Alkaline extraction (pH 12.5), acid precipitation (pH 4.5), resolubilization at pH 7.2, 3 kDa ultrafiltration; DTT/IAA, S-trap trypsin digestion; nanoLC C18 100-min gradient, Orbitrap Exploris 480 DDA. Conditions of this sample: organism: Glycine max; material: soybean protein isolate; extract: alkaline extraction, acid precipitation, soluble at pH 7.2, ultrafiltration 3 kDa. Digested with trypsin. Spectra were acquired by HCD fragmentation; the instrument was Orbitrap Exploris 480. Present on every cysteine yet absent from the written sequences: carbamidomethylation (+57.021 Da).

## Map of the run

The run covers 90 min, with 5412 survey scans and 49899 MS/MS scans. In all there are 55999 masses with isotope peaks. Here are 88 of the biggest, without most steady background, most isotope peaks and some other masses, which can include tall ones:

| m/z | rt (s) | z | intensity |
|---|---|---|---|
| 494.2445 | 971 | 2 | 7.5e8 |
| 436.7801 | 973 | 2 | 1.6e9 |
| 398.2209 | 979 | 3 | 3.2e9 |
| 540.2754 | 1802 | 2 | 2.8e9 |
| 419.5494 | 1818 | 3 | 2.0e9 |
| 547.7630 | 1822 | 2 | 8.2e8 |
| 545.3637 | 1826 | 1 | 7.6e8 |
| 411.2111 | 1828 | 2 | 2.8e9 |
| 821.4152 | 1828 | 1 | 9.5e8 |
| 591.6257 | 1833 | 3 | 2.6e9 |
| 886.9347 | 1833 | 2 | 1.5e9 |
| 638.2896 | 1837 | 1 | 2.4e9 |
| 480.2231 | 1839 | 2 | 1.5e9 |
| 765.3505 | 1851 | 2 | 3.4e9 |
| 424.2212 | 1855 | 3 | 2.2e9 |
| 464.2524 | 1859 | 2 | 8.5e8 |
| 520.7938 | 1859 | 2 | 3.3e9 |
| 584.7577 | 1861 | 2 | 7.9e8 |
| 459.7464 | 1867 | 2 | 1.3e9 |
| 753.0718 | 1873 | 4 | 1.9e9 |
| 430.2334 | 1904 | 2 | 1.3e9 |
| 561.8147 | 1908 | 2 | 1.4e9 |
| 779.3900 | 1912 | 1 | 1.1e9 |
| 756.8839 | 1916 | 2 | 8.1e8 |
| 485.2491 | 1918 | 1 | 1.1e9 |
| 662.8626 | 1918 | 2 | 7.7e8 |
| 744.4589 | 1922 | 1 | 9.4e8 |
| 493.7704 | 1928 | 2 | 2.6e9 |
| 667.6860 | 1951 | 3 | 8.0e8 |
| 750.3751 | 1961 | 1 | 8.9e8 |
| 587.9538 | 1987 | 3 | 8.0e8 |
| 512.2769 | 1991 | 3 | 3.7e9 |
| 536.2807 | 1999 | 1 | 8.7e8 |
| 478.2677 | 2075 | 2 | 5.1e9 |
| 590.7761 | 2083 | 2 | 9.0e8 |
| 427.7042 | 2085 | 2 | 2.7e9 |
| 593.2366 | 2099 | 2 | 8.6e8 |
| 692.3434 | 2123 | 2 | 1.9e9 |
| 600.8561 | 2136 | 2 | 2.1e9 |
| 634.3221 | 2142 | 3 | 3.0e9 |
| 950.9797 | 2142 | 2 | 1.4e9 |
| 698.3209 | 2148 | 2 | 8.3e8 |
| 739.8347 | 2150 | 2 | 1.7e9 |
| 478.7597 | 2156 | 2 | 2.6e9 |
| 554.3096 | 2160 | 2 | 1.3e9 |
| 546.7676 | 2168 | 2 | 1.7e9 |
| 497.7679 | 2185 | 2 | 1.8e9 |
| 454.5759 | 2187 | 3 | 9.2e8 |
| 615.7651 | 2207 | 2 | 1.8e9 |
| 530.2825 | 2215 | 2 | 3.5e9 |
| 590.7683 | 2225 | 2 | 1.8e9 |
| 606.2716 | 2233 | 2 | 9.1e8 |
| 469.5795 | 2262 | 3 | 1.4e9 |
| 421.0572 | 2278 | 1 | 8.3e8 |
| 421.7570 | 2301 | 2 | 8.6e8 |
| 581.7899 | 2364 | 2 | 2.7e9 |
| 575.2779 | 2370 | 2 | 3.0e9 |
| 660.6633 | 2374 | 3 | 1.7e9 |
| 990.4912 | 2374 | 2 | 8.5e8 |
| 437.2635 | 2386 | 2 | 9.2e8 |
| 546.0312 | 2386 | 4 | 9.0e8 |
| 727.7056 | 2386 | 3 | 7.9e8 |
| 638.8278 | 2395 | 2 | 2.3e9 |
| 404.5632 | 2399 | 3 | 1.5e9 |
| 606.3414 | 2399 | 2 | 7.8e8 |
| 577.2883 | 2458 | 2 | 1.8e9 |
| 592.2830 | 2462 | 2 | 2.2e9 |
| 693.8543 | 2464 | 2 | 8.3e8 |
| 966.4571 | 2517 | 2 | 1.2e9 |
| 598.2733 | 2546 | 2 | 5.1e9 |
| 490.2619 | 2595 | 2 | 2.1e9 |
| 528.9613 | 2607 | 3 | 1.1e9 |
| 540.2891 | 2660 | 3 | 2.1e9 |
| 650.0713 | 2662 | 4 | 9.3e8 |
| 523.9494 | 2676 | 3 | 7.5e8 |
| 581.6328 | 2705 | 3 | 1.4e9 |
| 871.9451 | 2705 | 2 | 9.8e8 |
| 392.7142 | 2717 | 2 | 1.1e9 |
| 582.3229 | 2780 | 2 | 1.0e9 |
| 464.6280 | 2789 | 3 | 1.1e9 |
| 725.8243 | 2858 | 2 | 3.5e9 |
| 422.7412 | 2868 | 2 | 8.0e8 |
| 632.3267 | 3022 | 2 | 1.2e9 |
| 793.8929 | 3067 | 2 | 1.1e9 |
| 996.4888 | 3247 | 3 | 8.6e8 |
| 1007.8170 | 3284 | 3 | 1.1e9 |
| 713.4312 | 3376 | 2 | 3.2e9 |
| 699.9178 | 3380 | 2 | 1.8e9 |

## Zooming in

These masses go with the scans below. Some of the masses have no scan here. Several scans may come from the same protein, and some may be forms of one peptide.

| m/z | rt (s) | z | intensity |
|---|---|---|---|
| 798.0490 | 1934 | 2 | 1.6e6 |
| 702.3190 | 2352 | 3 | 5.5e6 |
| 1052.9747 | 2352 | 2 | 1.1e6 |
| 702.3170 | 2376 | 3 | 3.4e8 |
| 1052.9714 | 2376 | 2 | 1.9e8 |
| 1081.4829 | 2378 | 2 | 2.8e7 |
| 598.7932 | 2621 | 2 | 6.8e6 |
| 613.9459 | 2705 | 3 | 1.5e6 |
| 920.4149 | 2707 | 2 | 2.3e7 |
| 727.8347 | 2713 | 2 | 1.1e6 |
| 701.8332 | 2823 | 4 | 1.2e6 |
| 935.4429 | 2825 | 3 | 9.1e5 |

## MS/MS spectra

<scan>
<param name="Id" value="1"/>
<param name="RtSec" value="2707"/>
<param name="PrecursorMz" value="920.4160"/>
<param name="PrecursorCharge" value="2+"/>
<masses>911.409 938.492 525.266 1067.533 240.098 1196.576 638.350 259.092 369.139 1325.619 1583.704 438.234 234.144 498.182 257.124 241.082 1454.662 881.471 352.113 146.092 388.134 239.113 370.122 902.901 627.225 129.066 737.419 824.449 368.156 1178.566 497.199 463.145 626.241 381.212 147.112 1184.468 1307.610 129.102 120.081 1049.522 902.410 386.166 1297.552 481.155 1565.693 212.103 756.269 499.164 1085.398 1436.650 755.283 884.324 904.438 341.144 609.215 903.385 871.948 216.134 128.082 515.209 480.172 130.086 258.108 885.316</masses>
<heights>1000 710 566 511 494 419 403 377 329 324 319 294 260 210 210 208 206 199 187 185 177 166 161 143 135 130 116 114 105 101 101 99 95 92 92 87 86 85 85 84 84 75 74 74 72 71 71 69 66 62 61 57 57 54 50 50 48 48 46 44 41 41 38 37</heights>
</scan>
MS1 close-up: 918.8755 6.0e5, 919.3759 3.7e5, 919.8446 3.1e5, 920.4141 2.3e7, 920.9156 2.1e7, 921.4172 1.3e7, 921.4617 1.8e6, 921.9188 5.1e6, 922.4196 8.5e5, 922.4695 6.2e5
First choice: QQEEEEEGGSVLSGFSK
Confidence in the match: 0.99
Peaks accounted for: [(120.081, "imm. F"), (129.102, "y1-H2O"), (130.086, "y1-NH3"), (147.112, "y1"), (216.134, "y2-H2O"), (234.144, "y2"), (239.113, "b2-H2O"), (240.098, "b2-NH3"), (241.082, "internal-EE-H2O"), (257.124, "b2"), (258.108, "internal-QE"), (259.092, "internal-EE"), (368.156, "b3-H2O"), (369.139, "b3-NH3"), (370.122, "internal-EEE-H2O"), (381.212, "y3"), (386.166, "b3"), (388.134, "internal-EEE"), (438.234, "y4"), (497.199, "b4-H2O"), (498.182, "b4-NH3"), (515.209, "b4"), (525.266, "y5"), (626.241, "b5-H2O"), (627.225, "b5-NH3"), (638.350, "y6"), (737.419, "y7"), (755.283, "b6-H2O"), (756.269, "b6-NH3"), (824.449, "y8"), (881.471, "y9"), (884.324, "b7-H2O"), (885.316, "b7-NH3"), (911.409, "precursor-H2O²⁺"), (938.492, "y10"), (1049.522, "y11-H2O"), (1067.533, "y11"), (1085.398, "b10-H2O"), (1178.566, "y12-H2O"), (1184.468, "b11-H2O"), (1196.576, "y12"), (1297.552, "b12-H2O"), (1307.610, "y13-H2O"), (1325.619, "y13"), (1436.650, "y14-H2O"), (1454.662, "y14"), (1565.693, "y15-H2O"), (1583.704, "y15")]

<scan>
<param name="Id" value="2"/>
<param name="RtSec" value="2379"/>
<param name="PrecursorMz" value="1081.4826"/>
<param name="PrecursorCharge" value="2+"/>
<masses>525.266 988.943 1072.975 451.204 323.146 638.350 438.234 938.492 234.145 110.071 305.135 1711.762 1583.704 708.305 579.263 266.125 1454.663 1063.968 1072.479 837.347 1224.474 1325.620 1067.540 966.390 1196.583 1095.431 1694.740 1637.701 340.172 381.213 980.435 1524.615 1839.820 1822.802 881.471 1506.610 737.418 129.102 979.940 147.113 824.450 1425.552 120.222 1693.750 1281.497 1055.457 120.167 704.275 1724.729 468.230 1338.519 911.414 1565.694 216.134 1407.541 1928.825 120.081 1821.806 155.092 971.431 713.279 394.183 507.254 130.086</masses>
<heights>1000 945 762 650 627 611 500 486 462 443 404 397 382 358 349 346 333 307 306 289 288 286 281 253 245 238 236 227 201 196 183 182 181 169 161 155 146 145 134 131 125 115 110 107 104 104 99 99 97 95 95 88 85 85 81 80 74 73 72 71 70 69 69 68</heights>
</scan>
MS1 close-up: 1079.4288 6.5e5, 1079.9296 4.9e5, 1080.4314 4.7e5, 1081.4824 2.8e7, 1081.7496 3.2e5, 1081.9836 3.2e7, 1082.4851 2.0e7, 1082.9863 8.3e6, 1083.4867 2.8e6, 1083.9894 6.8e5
Compared with scan 1, this peptide measures about 322.13 Da heavier. Shared peaks include scan 1's y8, y9, y10, y11, y12, y13, y14 and y15. Moved by the same mass: that scan's b2 to 579.263 (b5 here), b3 to 708.305 (b6 here), b4 to 837.347 (b7 here).
First choice: GQHQQEEEEEGGSVLSGFSK
Confidence in the match: 0.99
Peaks accounted for: [(110.071, "imm. H"), (120.081, "imm. F"), (129.102, "y1-H2O"), (130.086, "y1-NH3"), (147.113, "y1"), (216.134, "y2-H2O"), (234.145, "y2"), (266.125, "internal-QH"), (305.135, "b3-H2O"), (323.146, "b3"), (381.213, "y3"), (394.183, "internal-QHQ"), (438.234, "y4"), (451.204, "b4"), (507.254, "y5-H2O"), (525.266, "y5"), (579.263, "b5"), (638.350, "y6"), (704.275, "b13-H2O²⁺"), (708.305, "b6"), (713.279, "b13²⁺"), (737.418, "y7"), (824.450, "y8"), (837.347, "b7"), (881.471, "y9"), (911.414, "y17-H2O²⁺"), (938.492, "y10"), (966.390, "b8"), (979.940, "y18-H2O²⁺"), (980.435, "y18-NH3²⁺"), (988.943, "y18²⁺"), (1067.540, "y11"), (1072.479, "precursor-H2O²⁺"), (1072.975, "precursor-NH3²⁺"), (1095.431, "b9"), (1196.583, "y12"), (1224.474, "b10"), (1281.497, "b11"), (1325.620, "y13"), (1338.519, "b12"), (1407.541, "b13-H2O"), (1425.552, "b13"), (1454.663, "y14"), (1506.610, "b14-H2O"), (1524.615, "b14"), (1565.694, "y15-H2O"), (1583.704, "y15"), (1637.701, "b15"), (1693.750, "y16-H2O"), (1694.740, "y16-NH3"), (1711.762, "y16"), (1724.729, "b16"), (1821.806, "y17-H2O"), (1822.802, "y17-NH3"), (1839.820, "y17"), (1928.825, "b18")]

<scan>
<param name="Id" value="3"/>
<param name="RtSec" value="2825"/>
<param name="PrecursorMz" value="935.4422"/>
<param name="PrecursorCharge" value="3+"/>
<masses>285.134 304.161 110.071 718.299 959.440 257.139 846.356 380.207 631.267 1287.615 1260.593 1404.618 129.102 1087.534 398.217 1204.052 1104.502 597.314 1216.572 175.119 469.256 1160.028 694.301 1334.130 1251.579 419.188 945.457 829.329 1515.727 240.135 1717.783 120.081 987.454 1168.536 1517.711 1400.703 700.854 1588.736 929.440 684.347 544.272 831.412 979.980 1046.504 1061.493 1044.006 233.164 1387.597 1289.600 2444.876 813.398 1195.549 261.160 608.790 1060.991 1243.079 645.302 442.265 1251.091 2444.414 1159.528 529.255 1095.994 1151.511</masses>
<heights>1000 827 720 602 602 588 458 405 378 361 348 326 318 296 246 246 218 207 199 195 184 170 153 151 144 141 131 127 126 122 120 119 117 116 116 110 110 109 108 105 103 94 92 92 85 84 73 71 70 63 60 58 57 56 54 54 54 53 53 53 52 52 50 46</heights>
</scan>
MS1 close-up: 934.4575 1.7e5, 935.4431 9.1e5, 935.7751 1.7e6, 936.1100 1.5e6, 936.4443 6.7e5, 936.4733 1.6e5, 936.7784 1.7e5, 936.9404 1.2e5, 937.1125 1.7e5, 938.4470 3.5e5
First choice: HFLAQSFNTNEDIAEKLQSPDDER
Confidence in the match: 0.99
Peaks accounted for: [(110.071, "imm. H"), (120.081, "imm. F"), (175.119, "y1"), (233.164, "internal-FL-CO"), (257.139, "a2"), (261.160, "internal-FL"), (285.134, "b2"), (304.161, "y2"), (380.207, "b3-H2O"), (398.217, "b3"), (419.188, "y3"), (442.265, "internal-IAEK"), (469.256, "b4"), (544.272, "y9²⁺"), (597.314, "b5"), (608.790, "y10²⁺"), (631.267, "y5"), (645.302, "b11²⁺"), (684.347, "b6"), (694.301, "b12-NH3²⁺"), (700.854, "y12²⁺"), (718.299, "y6"), (813.398, "b7-H2O"), (829.329, "y7-NH3"), (831.412, "b7"), (846.356, "y7"), (929.440, "precursor-H2O³⁺"), (945.457, "b8"), (959.440, "y8"), (979.980, "b17²⁺"), (987.454, "y17²⁺"), (1044.006, "b18²⁺"), (1046.504, "b9"), (1060.991, "y18²⁺"), (1061.493, "y18²⁺+i"), (1087.534, "y9"), (1095.994, "y19-NH3²⁺"), (1104.502, "y19²⁺"), (1159.528, "y20-H2O²⁺"), (1160.028, "y20-NH3²⁺"), (1168.536, "y20²⁺"), (1195.549, "y21-NH3²⁺"), (1204.052, "y21²⁺"), (1216.572, "y10"), (1251.091, "b22²⁺"), (1251.579, "y22-H2O²⁺"), (1260.593, "y22²⁺"), (1287.615, "y11"), (1289.600, "b11"), (1334.130, "y23²⁺"), (1387.597, "b12-NH3"), (1400.703, "y12"), (1404.618, "b12"), (1515.727, "y13"), (1517.711, "b13"), (1588.736, "b14"), (1717.783, "b15")]

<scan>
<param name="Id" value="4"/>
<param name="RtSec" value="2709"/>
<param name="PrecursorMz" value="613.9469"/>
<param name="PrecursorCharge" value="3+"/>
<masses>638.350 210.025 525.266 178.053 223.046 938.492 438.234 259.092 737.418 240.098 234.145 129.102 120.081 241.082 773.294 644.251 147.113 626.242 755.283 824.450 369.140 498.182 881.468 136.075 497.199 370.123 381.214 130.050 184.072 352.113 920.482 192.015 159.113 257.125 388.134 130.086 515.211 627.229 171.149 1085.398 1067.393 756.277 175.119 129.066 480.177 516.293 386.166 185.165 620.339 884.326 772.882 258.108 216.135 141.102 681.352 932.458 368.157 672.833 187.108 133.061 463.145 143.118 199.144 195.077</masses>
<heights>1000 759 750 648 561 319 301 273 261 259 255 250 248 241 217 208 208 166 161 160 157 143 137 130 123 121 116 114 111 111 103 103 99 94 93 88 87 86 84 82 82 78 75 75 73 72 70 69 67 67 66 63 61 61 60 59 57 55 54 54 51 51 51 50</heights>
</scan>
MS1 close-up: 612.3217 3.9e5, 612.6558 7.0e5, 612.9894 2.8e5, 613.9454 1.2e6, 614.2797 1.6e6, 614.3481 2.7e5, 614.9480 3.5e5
The same neutral mass as scan 1, at another charge and at about the same time. Recurring here: that scan's y3, y4, y5, y6, y7, y8, y9 and y10.
First choice: QQEEEEEGGSVLSGFSK
Confidence in the match: 0.99
Peaks accounted for: [(120.081, "imm. F"), (129.102, "y1-H2O"), (130.086, "y1-NH3"), (147.113, "y1"), (159.113, "internal-SV-CO"), (187.108, "internal-SV"), (216.135, "y2-H2O"), (234.145, "y2"), (240.098, "b2-NH3"), (241.082, "internal-EE-H2O"), (257.125, "b2"), (258.108, "internal-QE"), (259.092, "internal-EE"), (368.157, "b3-H2O"), (369.140, "b3-NH3"), (370.123, "internal-EEE-H2O"), (381.214, "y3"), (386.166, "b3"), (388.134, "internal-EEE"), (438.234, "y4"), (497.199, "b4-H2O"), (498.182, "b4-NH3"), (515.211, "b4"), (525.266, "y5"), (620.339, "y6-H2O"), (626.242, "b5-H2O"), (627.229, "b5-NH3"), (638.350, "y6"), (644.251, "b5"), (737.418, "y7"), (755.283, "b6-H2O"), (773.294, "b6"), (824.450, "y8"), (881.468, "y9"), (884.326, "b7-H2O"), (920.482, "y10-H2O"), (938.492, "y10"), (1085.398, "b10-H2O")]

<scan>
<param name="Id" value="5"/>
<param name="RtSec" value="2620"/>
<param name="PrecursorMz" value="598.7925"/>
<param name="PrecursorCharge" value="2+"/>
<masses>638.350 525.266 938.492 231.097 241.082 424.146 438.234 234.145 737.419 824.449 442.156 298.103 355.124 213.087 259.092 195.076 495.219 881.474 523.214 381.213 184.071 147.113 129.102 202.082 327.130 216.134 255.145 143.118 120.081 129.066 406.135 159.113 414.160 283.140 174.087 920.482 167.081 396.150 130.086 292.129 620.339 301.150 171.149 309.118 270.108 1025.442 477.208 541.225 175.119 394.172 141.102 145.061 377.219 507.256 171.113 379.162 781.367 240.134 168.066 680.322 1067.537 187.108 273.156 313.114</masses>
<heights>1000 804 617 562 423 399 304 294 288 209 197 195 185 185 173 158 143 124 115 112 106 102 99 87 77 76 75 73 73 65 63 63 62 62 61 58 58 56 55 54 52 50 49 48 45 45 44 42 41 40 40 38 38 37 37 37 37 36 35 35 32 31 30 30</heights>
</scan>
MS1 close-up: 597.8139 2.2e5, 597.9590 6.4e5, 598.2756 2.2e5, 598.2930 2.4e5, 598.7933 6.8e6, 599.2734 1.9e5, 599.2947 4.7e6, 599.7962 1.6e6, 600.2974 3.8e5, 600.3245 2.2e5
Against scan 1, this peptide measures about 643.25 Da lighter. Recurring here: scan 1's y4, y5, y6, y7, y8, y9, y10 and y11.
First choice: EEGGSVLSGFSK
Confidence in the match: 0.99
Peaks accounted for: [(120.081, "imm. F"), (129.102, "y1-H2O"), (130.086, "y1-NH3"), (145.061, "internal-GS"), (147.113, "y1"), (159.113, "internal-SV-CO"), (184.071, "internal-GGS-H2O"), (187.108, "internal-SV"), (202.082, "internal-GGS"), (216.134, "y2-H2O"), (231.097, "a2"), (234.145, "y2"), (241.082, "b2-H2O"), (259.092, "b2"), (292.129, "internal-SGF"), (298.103, "b3-H2O"), (301.150, "internal-GGSV"), (355.124, "b4-H2O"), (379.162, "internal-SGFS"), (381.213, "y3"), (438.234, "y4"), (442.156, "b5-H2O"), (507.256, "y5-H2O"), (525.266, "y5"), (541.225, "b6-H2O"), (620.339, "y6-H2O"), (638.350, "y6"), (737.419, "y7"), (824.449, "y8"), (881.474, "y9"), (920.482, "y10-H2O"), (938.492, "y10"), (1067.537, "y11")]

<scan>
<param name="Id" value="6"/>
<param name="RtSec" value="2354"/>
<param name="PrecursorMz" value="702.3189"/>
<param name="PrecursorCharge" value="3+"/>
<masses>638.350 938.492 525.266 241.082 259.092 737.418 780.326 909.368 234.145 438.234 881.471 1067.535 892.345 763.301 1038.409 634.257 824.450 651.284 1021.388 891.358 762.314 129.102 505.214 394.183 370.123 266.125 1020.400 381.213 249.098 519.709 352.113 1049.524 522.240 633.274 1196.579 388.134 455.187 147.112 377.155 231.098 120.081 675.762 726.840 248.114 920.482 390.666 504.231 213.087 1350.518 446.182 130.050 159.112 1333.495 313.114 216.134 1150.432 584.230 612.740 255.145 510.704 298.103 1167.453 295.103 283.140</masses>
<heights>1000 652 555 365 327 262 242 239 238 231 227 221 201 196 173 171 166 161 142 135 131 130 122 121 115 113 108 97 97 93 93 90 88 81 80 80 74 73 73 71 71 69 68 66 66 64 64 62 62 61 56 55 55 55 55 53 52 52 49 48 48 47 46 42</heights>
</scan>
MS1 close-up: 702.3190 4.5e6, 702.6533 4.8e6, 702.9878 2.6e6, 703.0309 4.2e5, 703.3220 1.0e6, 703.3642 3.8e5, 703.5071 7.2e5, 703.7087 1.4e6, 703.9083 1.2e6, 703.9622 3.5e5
Relative to scan 2, this peptide measures about 57.02 Da lighter. The peaks in common include scan 2's y5, y6, y7, y8, y9, y10, y11 and y12. Moved by the same mass: scan 2's b3 to 266.125 (b2 here), b4 to 394.183 (b3 here), b5 to 522.240 (b4 here), b6 to 651.284 (b5 here), b7 to 780.326 (b6 here).
First choice: QHQQEEEEEGGSVLSGFSK
Confidence in the match: 0.99
Peaks accounted for: [(120.081, "imm. F"), (129.102, "y1-H2O"), (147.112, "y1"), (216.134, "y2-H2O"), (231.098, "internal-EE-CO"), (234.145, "y2"), (241.082, "internal-EE-H2O"), (248.114, "b2-H2O"), (249.098, "b2-NH3"), (259.092, "internal-EE"), (266.125, "b2"), (370.123, "internal-EEE-H2O"), (377.155, "b3-NH3"), (381.213, "y3"), (388.134, "internal-EEE"), (390.666, "b6²⁺"), (394.183, "b3"), (438.234, "y4"), (446.182, "b7-H2O²⁺"), (455.187, "b7²⁺"), (504.231, "b4-H2O"), (505.214, "b4-NH3"), (510.704, "b8-H2O²⁺"), (519.709, "b8²⁺"), (522.240, "b4"), (525.266, "y5"), (584.230, "b9²⁺"), (612.740, "b10²⁺"), (633.274, "b5-H2O"), (634.257, "b5-NH3"), (638.350, "y6"), (651.284, "b5"), (675.762, "b12-H2O²⁺"), (737.418, "y7"), (762.314, "b6-H2O"), (763.301, "b6-NH3"), (780.326, "b6"), (824.450, "y8"), (881.471, "y9"), (891.358, "b7-H2O"), (892.345, "b7-NH3"), (909.368, "b7"), (920.482, "y10-H2O"), (938.492, "y10"), (1020.400, "b8-H2O"), (1021.388, "b8-NH3"), (1038.409, "b8"), (1049.524, "y11-H2O"), (1067.535, "y11"), (1150.432, "b9-NH3"), (1167.453, "b9"), (1196.579, "y12"), (1350.518, "b12-H2O")]

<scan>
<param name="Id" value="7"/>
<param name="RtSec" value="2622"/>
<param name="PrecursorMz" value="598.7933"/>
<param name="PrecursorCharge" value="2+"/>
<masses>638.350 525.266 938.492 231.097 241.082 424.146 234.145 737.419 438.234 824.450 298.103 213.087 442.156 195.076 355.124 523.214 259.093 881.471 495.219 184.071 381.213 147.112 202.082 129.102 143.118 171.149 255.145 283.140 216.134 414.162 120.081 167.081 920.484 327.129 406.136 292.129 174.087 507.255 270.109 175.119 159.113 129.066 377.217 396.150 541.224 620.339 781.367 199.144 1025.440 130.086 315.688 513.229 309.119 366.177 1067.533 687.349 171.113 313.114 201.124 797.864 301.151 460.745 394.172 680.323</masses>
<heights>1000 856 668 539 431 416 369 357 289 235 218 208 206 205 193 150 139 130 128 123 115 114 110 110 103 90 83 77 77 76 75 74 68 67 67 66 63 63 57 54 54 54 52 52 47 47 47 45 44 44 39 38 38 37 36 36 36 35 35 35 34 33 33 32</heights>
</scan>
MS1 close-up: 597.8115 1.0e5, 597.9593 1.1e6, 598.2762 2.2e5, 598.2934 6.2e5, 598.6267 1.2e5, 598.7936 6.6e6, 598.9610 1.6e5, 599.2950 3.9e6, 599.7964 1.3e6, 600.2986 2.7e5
Same precursor as scan 5 and at about the same time. The peaks in common include that scan's y4, y5, y6, y7, y8, y9, y10 and y11.
First choice: EEGGSVLSGFSK
Confidence in the match: 0.99
Peaks accounted for: [(120.081, "imm. F"), (129.102, "y1-H2O"), (130.086, "y1-NH3"), (147.112, "y1"), (184.071, "internal-GGS-H2O"), (201.124, "internal-LS"), (202.082, "internal-GGS"), (216.134, "y2-H2O"), (231.097, "a2"), (234.145, "y2"), (241.082, "b2-H2O"), (259.093, "b2"), (292.129, "internal-SGF"), (298.103, "b3-H2O"), (301.151, "internal-GGSV"), (355.124, "b4-H2O"), (381.213, "y3"), (438.234, "y4"), (442.156, "b5-H2O"), (460.745, "y10-H2O²⁺"), (507.255, "y5-H2O"), (525.266, "y5"), (541.224, "b6-H2O"), (620.339, "y6-H2O"), (638.350, "y6"), (737.419, "y7"), (824.450, "y8"), (881.471, "y9"), (920.484, "y10-H2O"), (938.492, "y10"), (1067.533, "y11")]

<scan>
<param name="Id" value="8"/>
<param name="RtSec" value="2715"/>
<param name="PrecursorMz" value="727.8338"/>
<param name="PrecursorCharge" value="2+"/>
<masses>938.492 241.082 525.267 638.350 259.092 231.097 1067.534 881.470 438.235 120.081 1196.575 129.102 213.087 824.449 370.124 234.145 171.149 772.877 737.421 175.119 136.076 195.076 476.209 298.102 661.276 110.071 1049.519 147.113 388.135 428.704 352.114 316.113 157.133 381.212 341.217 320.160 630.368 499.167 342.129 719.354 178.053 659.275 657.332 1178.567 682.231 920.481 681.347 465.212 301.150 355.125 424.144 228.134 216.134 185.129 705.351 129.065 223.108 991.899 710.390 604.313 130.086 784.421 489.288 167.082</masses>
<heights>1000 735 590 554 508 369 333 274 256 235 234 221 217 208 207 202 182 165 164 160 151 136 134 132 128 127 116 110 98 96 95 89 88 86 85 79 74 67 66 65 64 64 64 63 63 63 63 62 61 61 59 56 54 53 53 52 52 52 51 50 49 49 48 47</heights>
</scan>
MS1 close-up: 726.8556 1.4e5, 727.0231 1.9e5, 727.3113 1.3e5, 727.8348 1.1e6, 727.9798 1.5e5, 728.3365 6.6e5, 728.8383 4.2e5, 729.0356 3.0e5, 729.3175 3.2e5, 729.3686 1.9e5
Against scan 7, the neutral mass is about 258.08 Da heavier. The peaks in common include that scan's y4, y5, y6, y7, y8, y9, y10 and y11.
First choice: EEEEGGSVLSGFSK
Confidence in the match: 0.99
Peaks accounted for: [(120.081, "imm. F"), (129.102, "y1-H2O"), (130.086, "y1-NH3"), (147.113, "y1"), (216.134, "y2-H2O"), (231.097, "a2"), (234.145, "y2"), (241.082, "b2-H2O"), (259.092, "b2"), (298.102, "internal-EEG-H2O"), (301.150, "internal-GGSV"), (316.113, "internal-EEG"), (370.124, "b3-H2O"), (381.212, "y3"), (388.135, "b3"), (438.235, "y4"), (499.167, "b4-H2O"), (525.267, "y5"), (638.350, "y6"), (737.421, "y7"), (824.449, "y8"), (881.470, "y9"), (920.481, "y10-H2O"), (938.492, "y10"), (1049.519, "y11-H2O"), (1067.534, "y11"), (1178.567, "y12-H2O"), (1196.575, "y12")]

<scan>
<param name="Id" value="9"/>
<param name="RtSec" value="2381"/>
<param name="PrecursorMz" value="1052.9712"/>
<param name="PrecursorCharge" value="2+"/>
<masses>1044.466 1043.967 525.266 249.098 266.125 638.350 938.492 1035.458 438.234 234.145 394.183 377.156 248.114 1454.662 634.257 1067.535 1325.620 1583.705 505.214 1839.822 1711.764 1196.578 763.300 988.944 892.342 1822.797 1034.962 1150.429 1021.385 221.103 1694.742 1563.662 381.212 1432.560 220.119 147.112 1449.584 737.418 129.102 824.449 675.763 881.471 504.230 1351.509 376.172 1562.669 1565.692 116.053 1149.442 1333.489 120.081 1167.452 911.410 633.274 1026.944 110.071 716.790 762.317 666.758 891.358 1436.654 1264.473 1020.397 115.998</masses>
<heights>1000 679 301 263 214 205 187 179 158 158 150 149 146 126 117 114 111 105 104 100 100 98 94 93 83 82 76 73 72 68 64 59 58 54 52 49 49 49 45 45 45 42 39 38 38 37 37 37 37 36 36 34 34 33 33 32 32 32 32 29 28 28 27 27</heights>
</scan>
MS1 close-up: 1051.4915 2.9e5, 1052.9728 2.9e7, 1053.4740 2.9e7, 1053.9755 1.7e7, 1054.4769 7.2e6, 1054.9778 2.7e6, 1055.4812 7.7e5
The same neutral mass as scan 6, in a different charge state and at about the same time. Shared peaks include that scan's y5, y6, y7, y8, y9, y10, y11 and y12.
First choice: QHQQEEEEEGGSVLSGFSK
Confidence in the match: 0.99
Peaks accounted for: [(110.071, "imm. H"), (120.081, "imm. F"), (129.102, "y1-H2O"), (147.112, "y1"), (234.145, "y2"), (248.114, "b2-H2O"), (249.098, "b2-NH3"), (266.125, "b2"), (376.172, "b3-H2O"), (377.156, "b3-NH3"), (381.212, "y3"), (394.183, "b3"), (438.234, "y4"), (504.230, "b4-H2O"), (505.214, "b4-NH3"), (525.266, "y5"), (633.274, "b5-H2O"), (634.257, "b5-NH3"), (638.350, "y6"), (675.763, "b12-H2O²⁺"), (737.418, "y7"), (762.317, "b6-H2O"), (763.300, "b6-NH3"), (824.449, "y8"), (881.471, "y9"), (891.358, "b7-H2O"), (892.342, "b7-NH3"), (911.410, "y17-H2O²⁺"), (938.492, "y10"), (988.944, "y18²⁺"), (1020.397, "b8-H2O"), (1021.385, "b8-NH3"), (1043.967, "precursor-H2O²⁺"), (1044.466, "precursor-NH3²⁺"), (1067.535, "y11"), (1149.442, "b9-H2O"), (1150.429, "b9-NH3"), (1167.452, "b9"), (1196.578, "y12"), (1264.473, "b11-NH3"), (1325.620, "y13"), (1351.509, "b12-NH3"), (1436.654, "y14-H2O"), (1449.584, "b13-H2O"), (1454.662, "y14"), (1562.669, "b14-H2O"), (1563.662, "b14-NH3"), (1565.692, "y15-H2O"), (1583.705, "y15"), (1694.742, "y16-NH3"), (1711.764, "y16"), (1822.797, "y17-NH3"), (1839.822, "y17")]

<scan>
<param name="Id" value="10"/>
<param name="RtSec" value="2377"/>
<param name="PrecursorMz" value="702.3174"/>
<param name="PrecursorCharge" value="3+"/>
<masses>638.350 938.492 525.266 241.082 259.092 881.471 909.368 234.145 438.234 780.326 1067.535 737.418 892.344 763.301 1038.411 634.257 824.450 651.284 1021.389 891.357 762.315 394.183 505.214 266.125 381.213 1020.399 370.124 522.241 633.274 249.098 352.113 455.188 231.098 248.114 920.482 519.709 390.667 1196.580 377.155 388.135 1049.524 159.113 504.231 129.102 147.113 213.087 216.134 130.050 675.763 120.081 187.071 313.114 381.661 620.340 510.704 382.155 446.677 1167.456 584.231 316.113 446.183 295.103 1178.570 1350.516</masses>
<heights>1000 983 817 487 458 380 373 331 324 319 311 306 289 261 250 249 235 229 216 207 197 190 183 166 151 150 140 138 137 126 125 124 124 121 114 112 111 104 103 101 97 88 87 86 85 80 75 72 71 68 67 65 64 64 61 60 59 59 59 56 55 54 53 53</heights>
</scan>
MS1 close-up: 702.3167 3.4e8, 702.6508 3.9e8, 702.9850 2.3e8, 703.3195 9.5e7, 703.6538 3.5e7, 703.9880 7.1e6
Same neutral mass as scan 9, at another charge and at about the same time. Recurring here: scan 9's y5, y6, y7, y8, y9, y10, y11 and y12.
First choice: QHQQEEEEEGGSVLSGFSK
Confidence in the match: 0.99
Peaks accounted for: [(120.081, "imm. F"), (129.102, "y1-H2O"), (147.113, "y1"), (187.071, "internal-EG"), (216.134, "y2-H2O"), (231.098, "internal-EE-CO"), (234.145, "y2"), (241.082, "internal-EE-H2O"), (248.114, "b2-H2O"), (249.098, "b2-NH3"), (259.092, "internal-EE"), (266.125, "b2"), (316.113, "internal-EEG"), (370.124, "internal-EEE-H2O"), (377.155, "b3-NH3"), (381.213, "y3"), (381.661, "b6-H2O²⁺"), (382.155, "b6-NH3²⁺"), (388.135, "internal-EEE"), (390.667, "b6²⁺"), (394.183, "b3"), (438.234, "y4"), (446.183, "b7-H2O²⁺"), (446.677, "b7-NH3²⁺"), (455.188, "b7²⁺"), (504.231, "b4-H2O"), (505.214, "b4-NH3"), (510.704, "b8-H2O²⁺"), (519.709, "b8²⁺"), (522.241, "b4"), (525.266, "y5"), (584.231, "b9²⁺"), (620.340, "y6-H2O"), (633.274, "b5-H2O"), (634.257, "b5-NH3"), (638.350, "y6"), (651.284, "b5"), (675.763, "b12-H2O²⁺"), (737.418, "y7"), (762.315, "b6-H2O"), (763.301, "b6-NH3"), (780.326, "b6"), (824.450, "y8"), (881.471, "y9"), (891.357, "b7-H2O"), (892.344, "b7-NH3"), (909.368, "b7"), (920.482, "y10-H2O"), (938.492, "y10"), (1020.399, "b8-H2O"), (1021.389, "b8-NH3"), (1038.411, "b8"), (1049.524, "y11-H2O"), (1067.535, "y11"), (1167.456, "b9"), (1178.570, "y12-H2O"), (1196.580, "y12"), (1350.516, "b12-H2O")]

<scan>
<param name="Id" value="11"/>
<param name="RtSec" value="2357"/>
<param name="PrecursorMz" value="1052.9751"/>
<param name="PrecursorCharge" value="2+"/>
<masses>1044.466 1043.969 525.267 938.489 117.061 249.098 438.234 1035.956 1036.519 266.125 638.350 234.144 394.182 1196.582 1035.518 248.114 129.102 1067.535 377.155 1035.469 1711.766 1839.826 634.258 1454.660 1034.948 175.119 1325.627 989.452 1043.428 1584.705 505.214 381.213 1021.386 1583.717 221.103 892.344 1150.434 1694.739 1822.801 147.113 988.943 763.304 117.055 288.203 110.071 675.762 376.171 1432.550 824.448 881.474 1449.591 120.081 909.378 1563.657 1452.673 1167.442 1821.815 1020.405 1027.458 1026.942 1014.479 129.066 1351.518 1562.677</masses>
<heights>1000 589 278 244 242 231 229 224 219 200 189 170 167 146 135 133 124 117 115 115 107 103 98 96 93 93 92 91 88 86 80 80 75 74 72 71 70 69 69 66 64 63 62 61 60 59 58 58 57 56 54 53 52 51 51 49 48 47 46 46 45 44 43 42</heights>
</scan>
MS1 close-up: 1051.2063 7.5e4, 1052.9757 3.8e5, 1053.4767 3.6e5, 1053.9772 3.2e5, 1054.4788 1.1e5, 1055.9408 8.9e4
The same neutral mass as scan 6, in a different charge state and at about the same time. The peaks in common include that scan's y4, y5, y6, y8, y9, y10, y11 and y12.
First choice: QHQQEEEEEGGSVLSGFSK
Confidence in the match: 0.99
Peaks accounted for: [(110.071, "imm. H"), (120.081, "imm. F"), (129.102, "y1-H2O"), (147.113, "y1"), (234.144, "y2"), (248.114, "b2-H2O"), (249.098, "b2-NH3"), (266.125, "b2"), (376.171, "b3-H2O"), (377.155, "b3-NH3"), (381.213, "y3"), (394.182, "b3"), (438.234, "y4"), (505.214, "b4-NH3"), (525.267, "y5"), (634.258, "b5-NH3"), (638.350, "y6"), (675.762, "b12-H2O²⁺"), (763.304, "b6-NH3"), (824.448, "y8"), (881.474, "y9"), (892.344, "b7-NH3"), (938.489, "y10"), (988.943, "y18²⁺"), (989.452, "y18²⁺+i"), (1020.405, "b8-H2O"), (1021.386, "b8-NH3"), (1043.969, "precursor-H2O²⁺"), (1044.466, "precursor-NH3²⁺"), (1067.535, "y11"), (1150.434, "b9-NH3"), (1167.442, "b9"), (1196.582, "y12"), (1325.627, "y13"), (1449.591, "b13-H2O"), (1454.660, "y14"), (1562.677, "b14-H2O"), (1563.657, "b14-NH3"), (1583.717, "y15"), (1694.739, "y16-NH3"), (1711.766, "y16"), (1821.815, "y17-H2O"), (1822.801, "y17-NH3"), (1839.826, "y17")]

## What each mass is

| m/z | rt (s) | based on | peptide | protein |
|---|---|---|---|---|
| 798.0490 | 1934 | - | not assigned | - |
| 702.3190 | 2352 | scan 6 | QHQQEEEEEGGSVLSGFSK | GY4 |
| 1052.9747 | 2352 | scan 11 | QHQQEEEEEGGSVLSGFSK | GY4 |
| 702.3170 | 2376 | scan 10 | QHQQEEEEEGGSVLSGFSK | GY4 |
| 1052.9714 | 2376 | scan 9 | QHQQEEEEEGGSVLSGFSK | GY4 |
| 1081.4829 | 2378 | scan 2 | GQHQQEEEEEGGSVLSGFSK | GY4 |
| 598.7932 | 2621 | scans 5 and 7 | EEGGSVLSGFSK | GY4 (or a close relative) |
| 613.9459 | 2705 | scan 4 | QQEEEEEGGSVLSGFSK | GY4 |
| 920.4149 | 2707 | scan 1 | QQEEEEEGGSVLSGFSK | GY4 |
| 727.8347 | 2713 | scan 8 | EEEEGGSVLSGFSK | GY4 |
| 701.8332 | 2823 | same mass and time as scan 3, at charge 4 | HFLAQSFNTNEDIAEKLQSPDDER | GY4 |
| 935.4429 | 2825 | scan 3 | HFLAQSFNTNEDIAEKLQSPDDER | GY4 |

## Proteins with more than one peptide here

- Scans 1, 2, 3, 4, 5, 6, 7, 8, 9, 10 and 11: 6 peptides of Glycinin G4 (GY4, P02858). These scans cover residues 216-259 of its 563 residues. 1 of the peptides could also come from a close relative.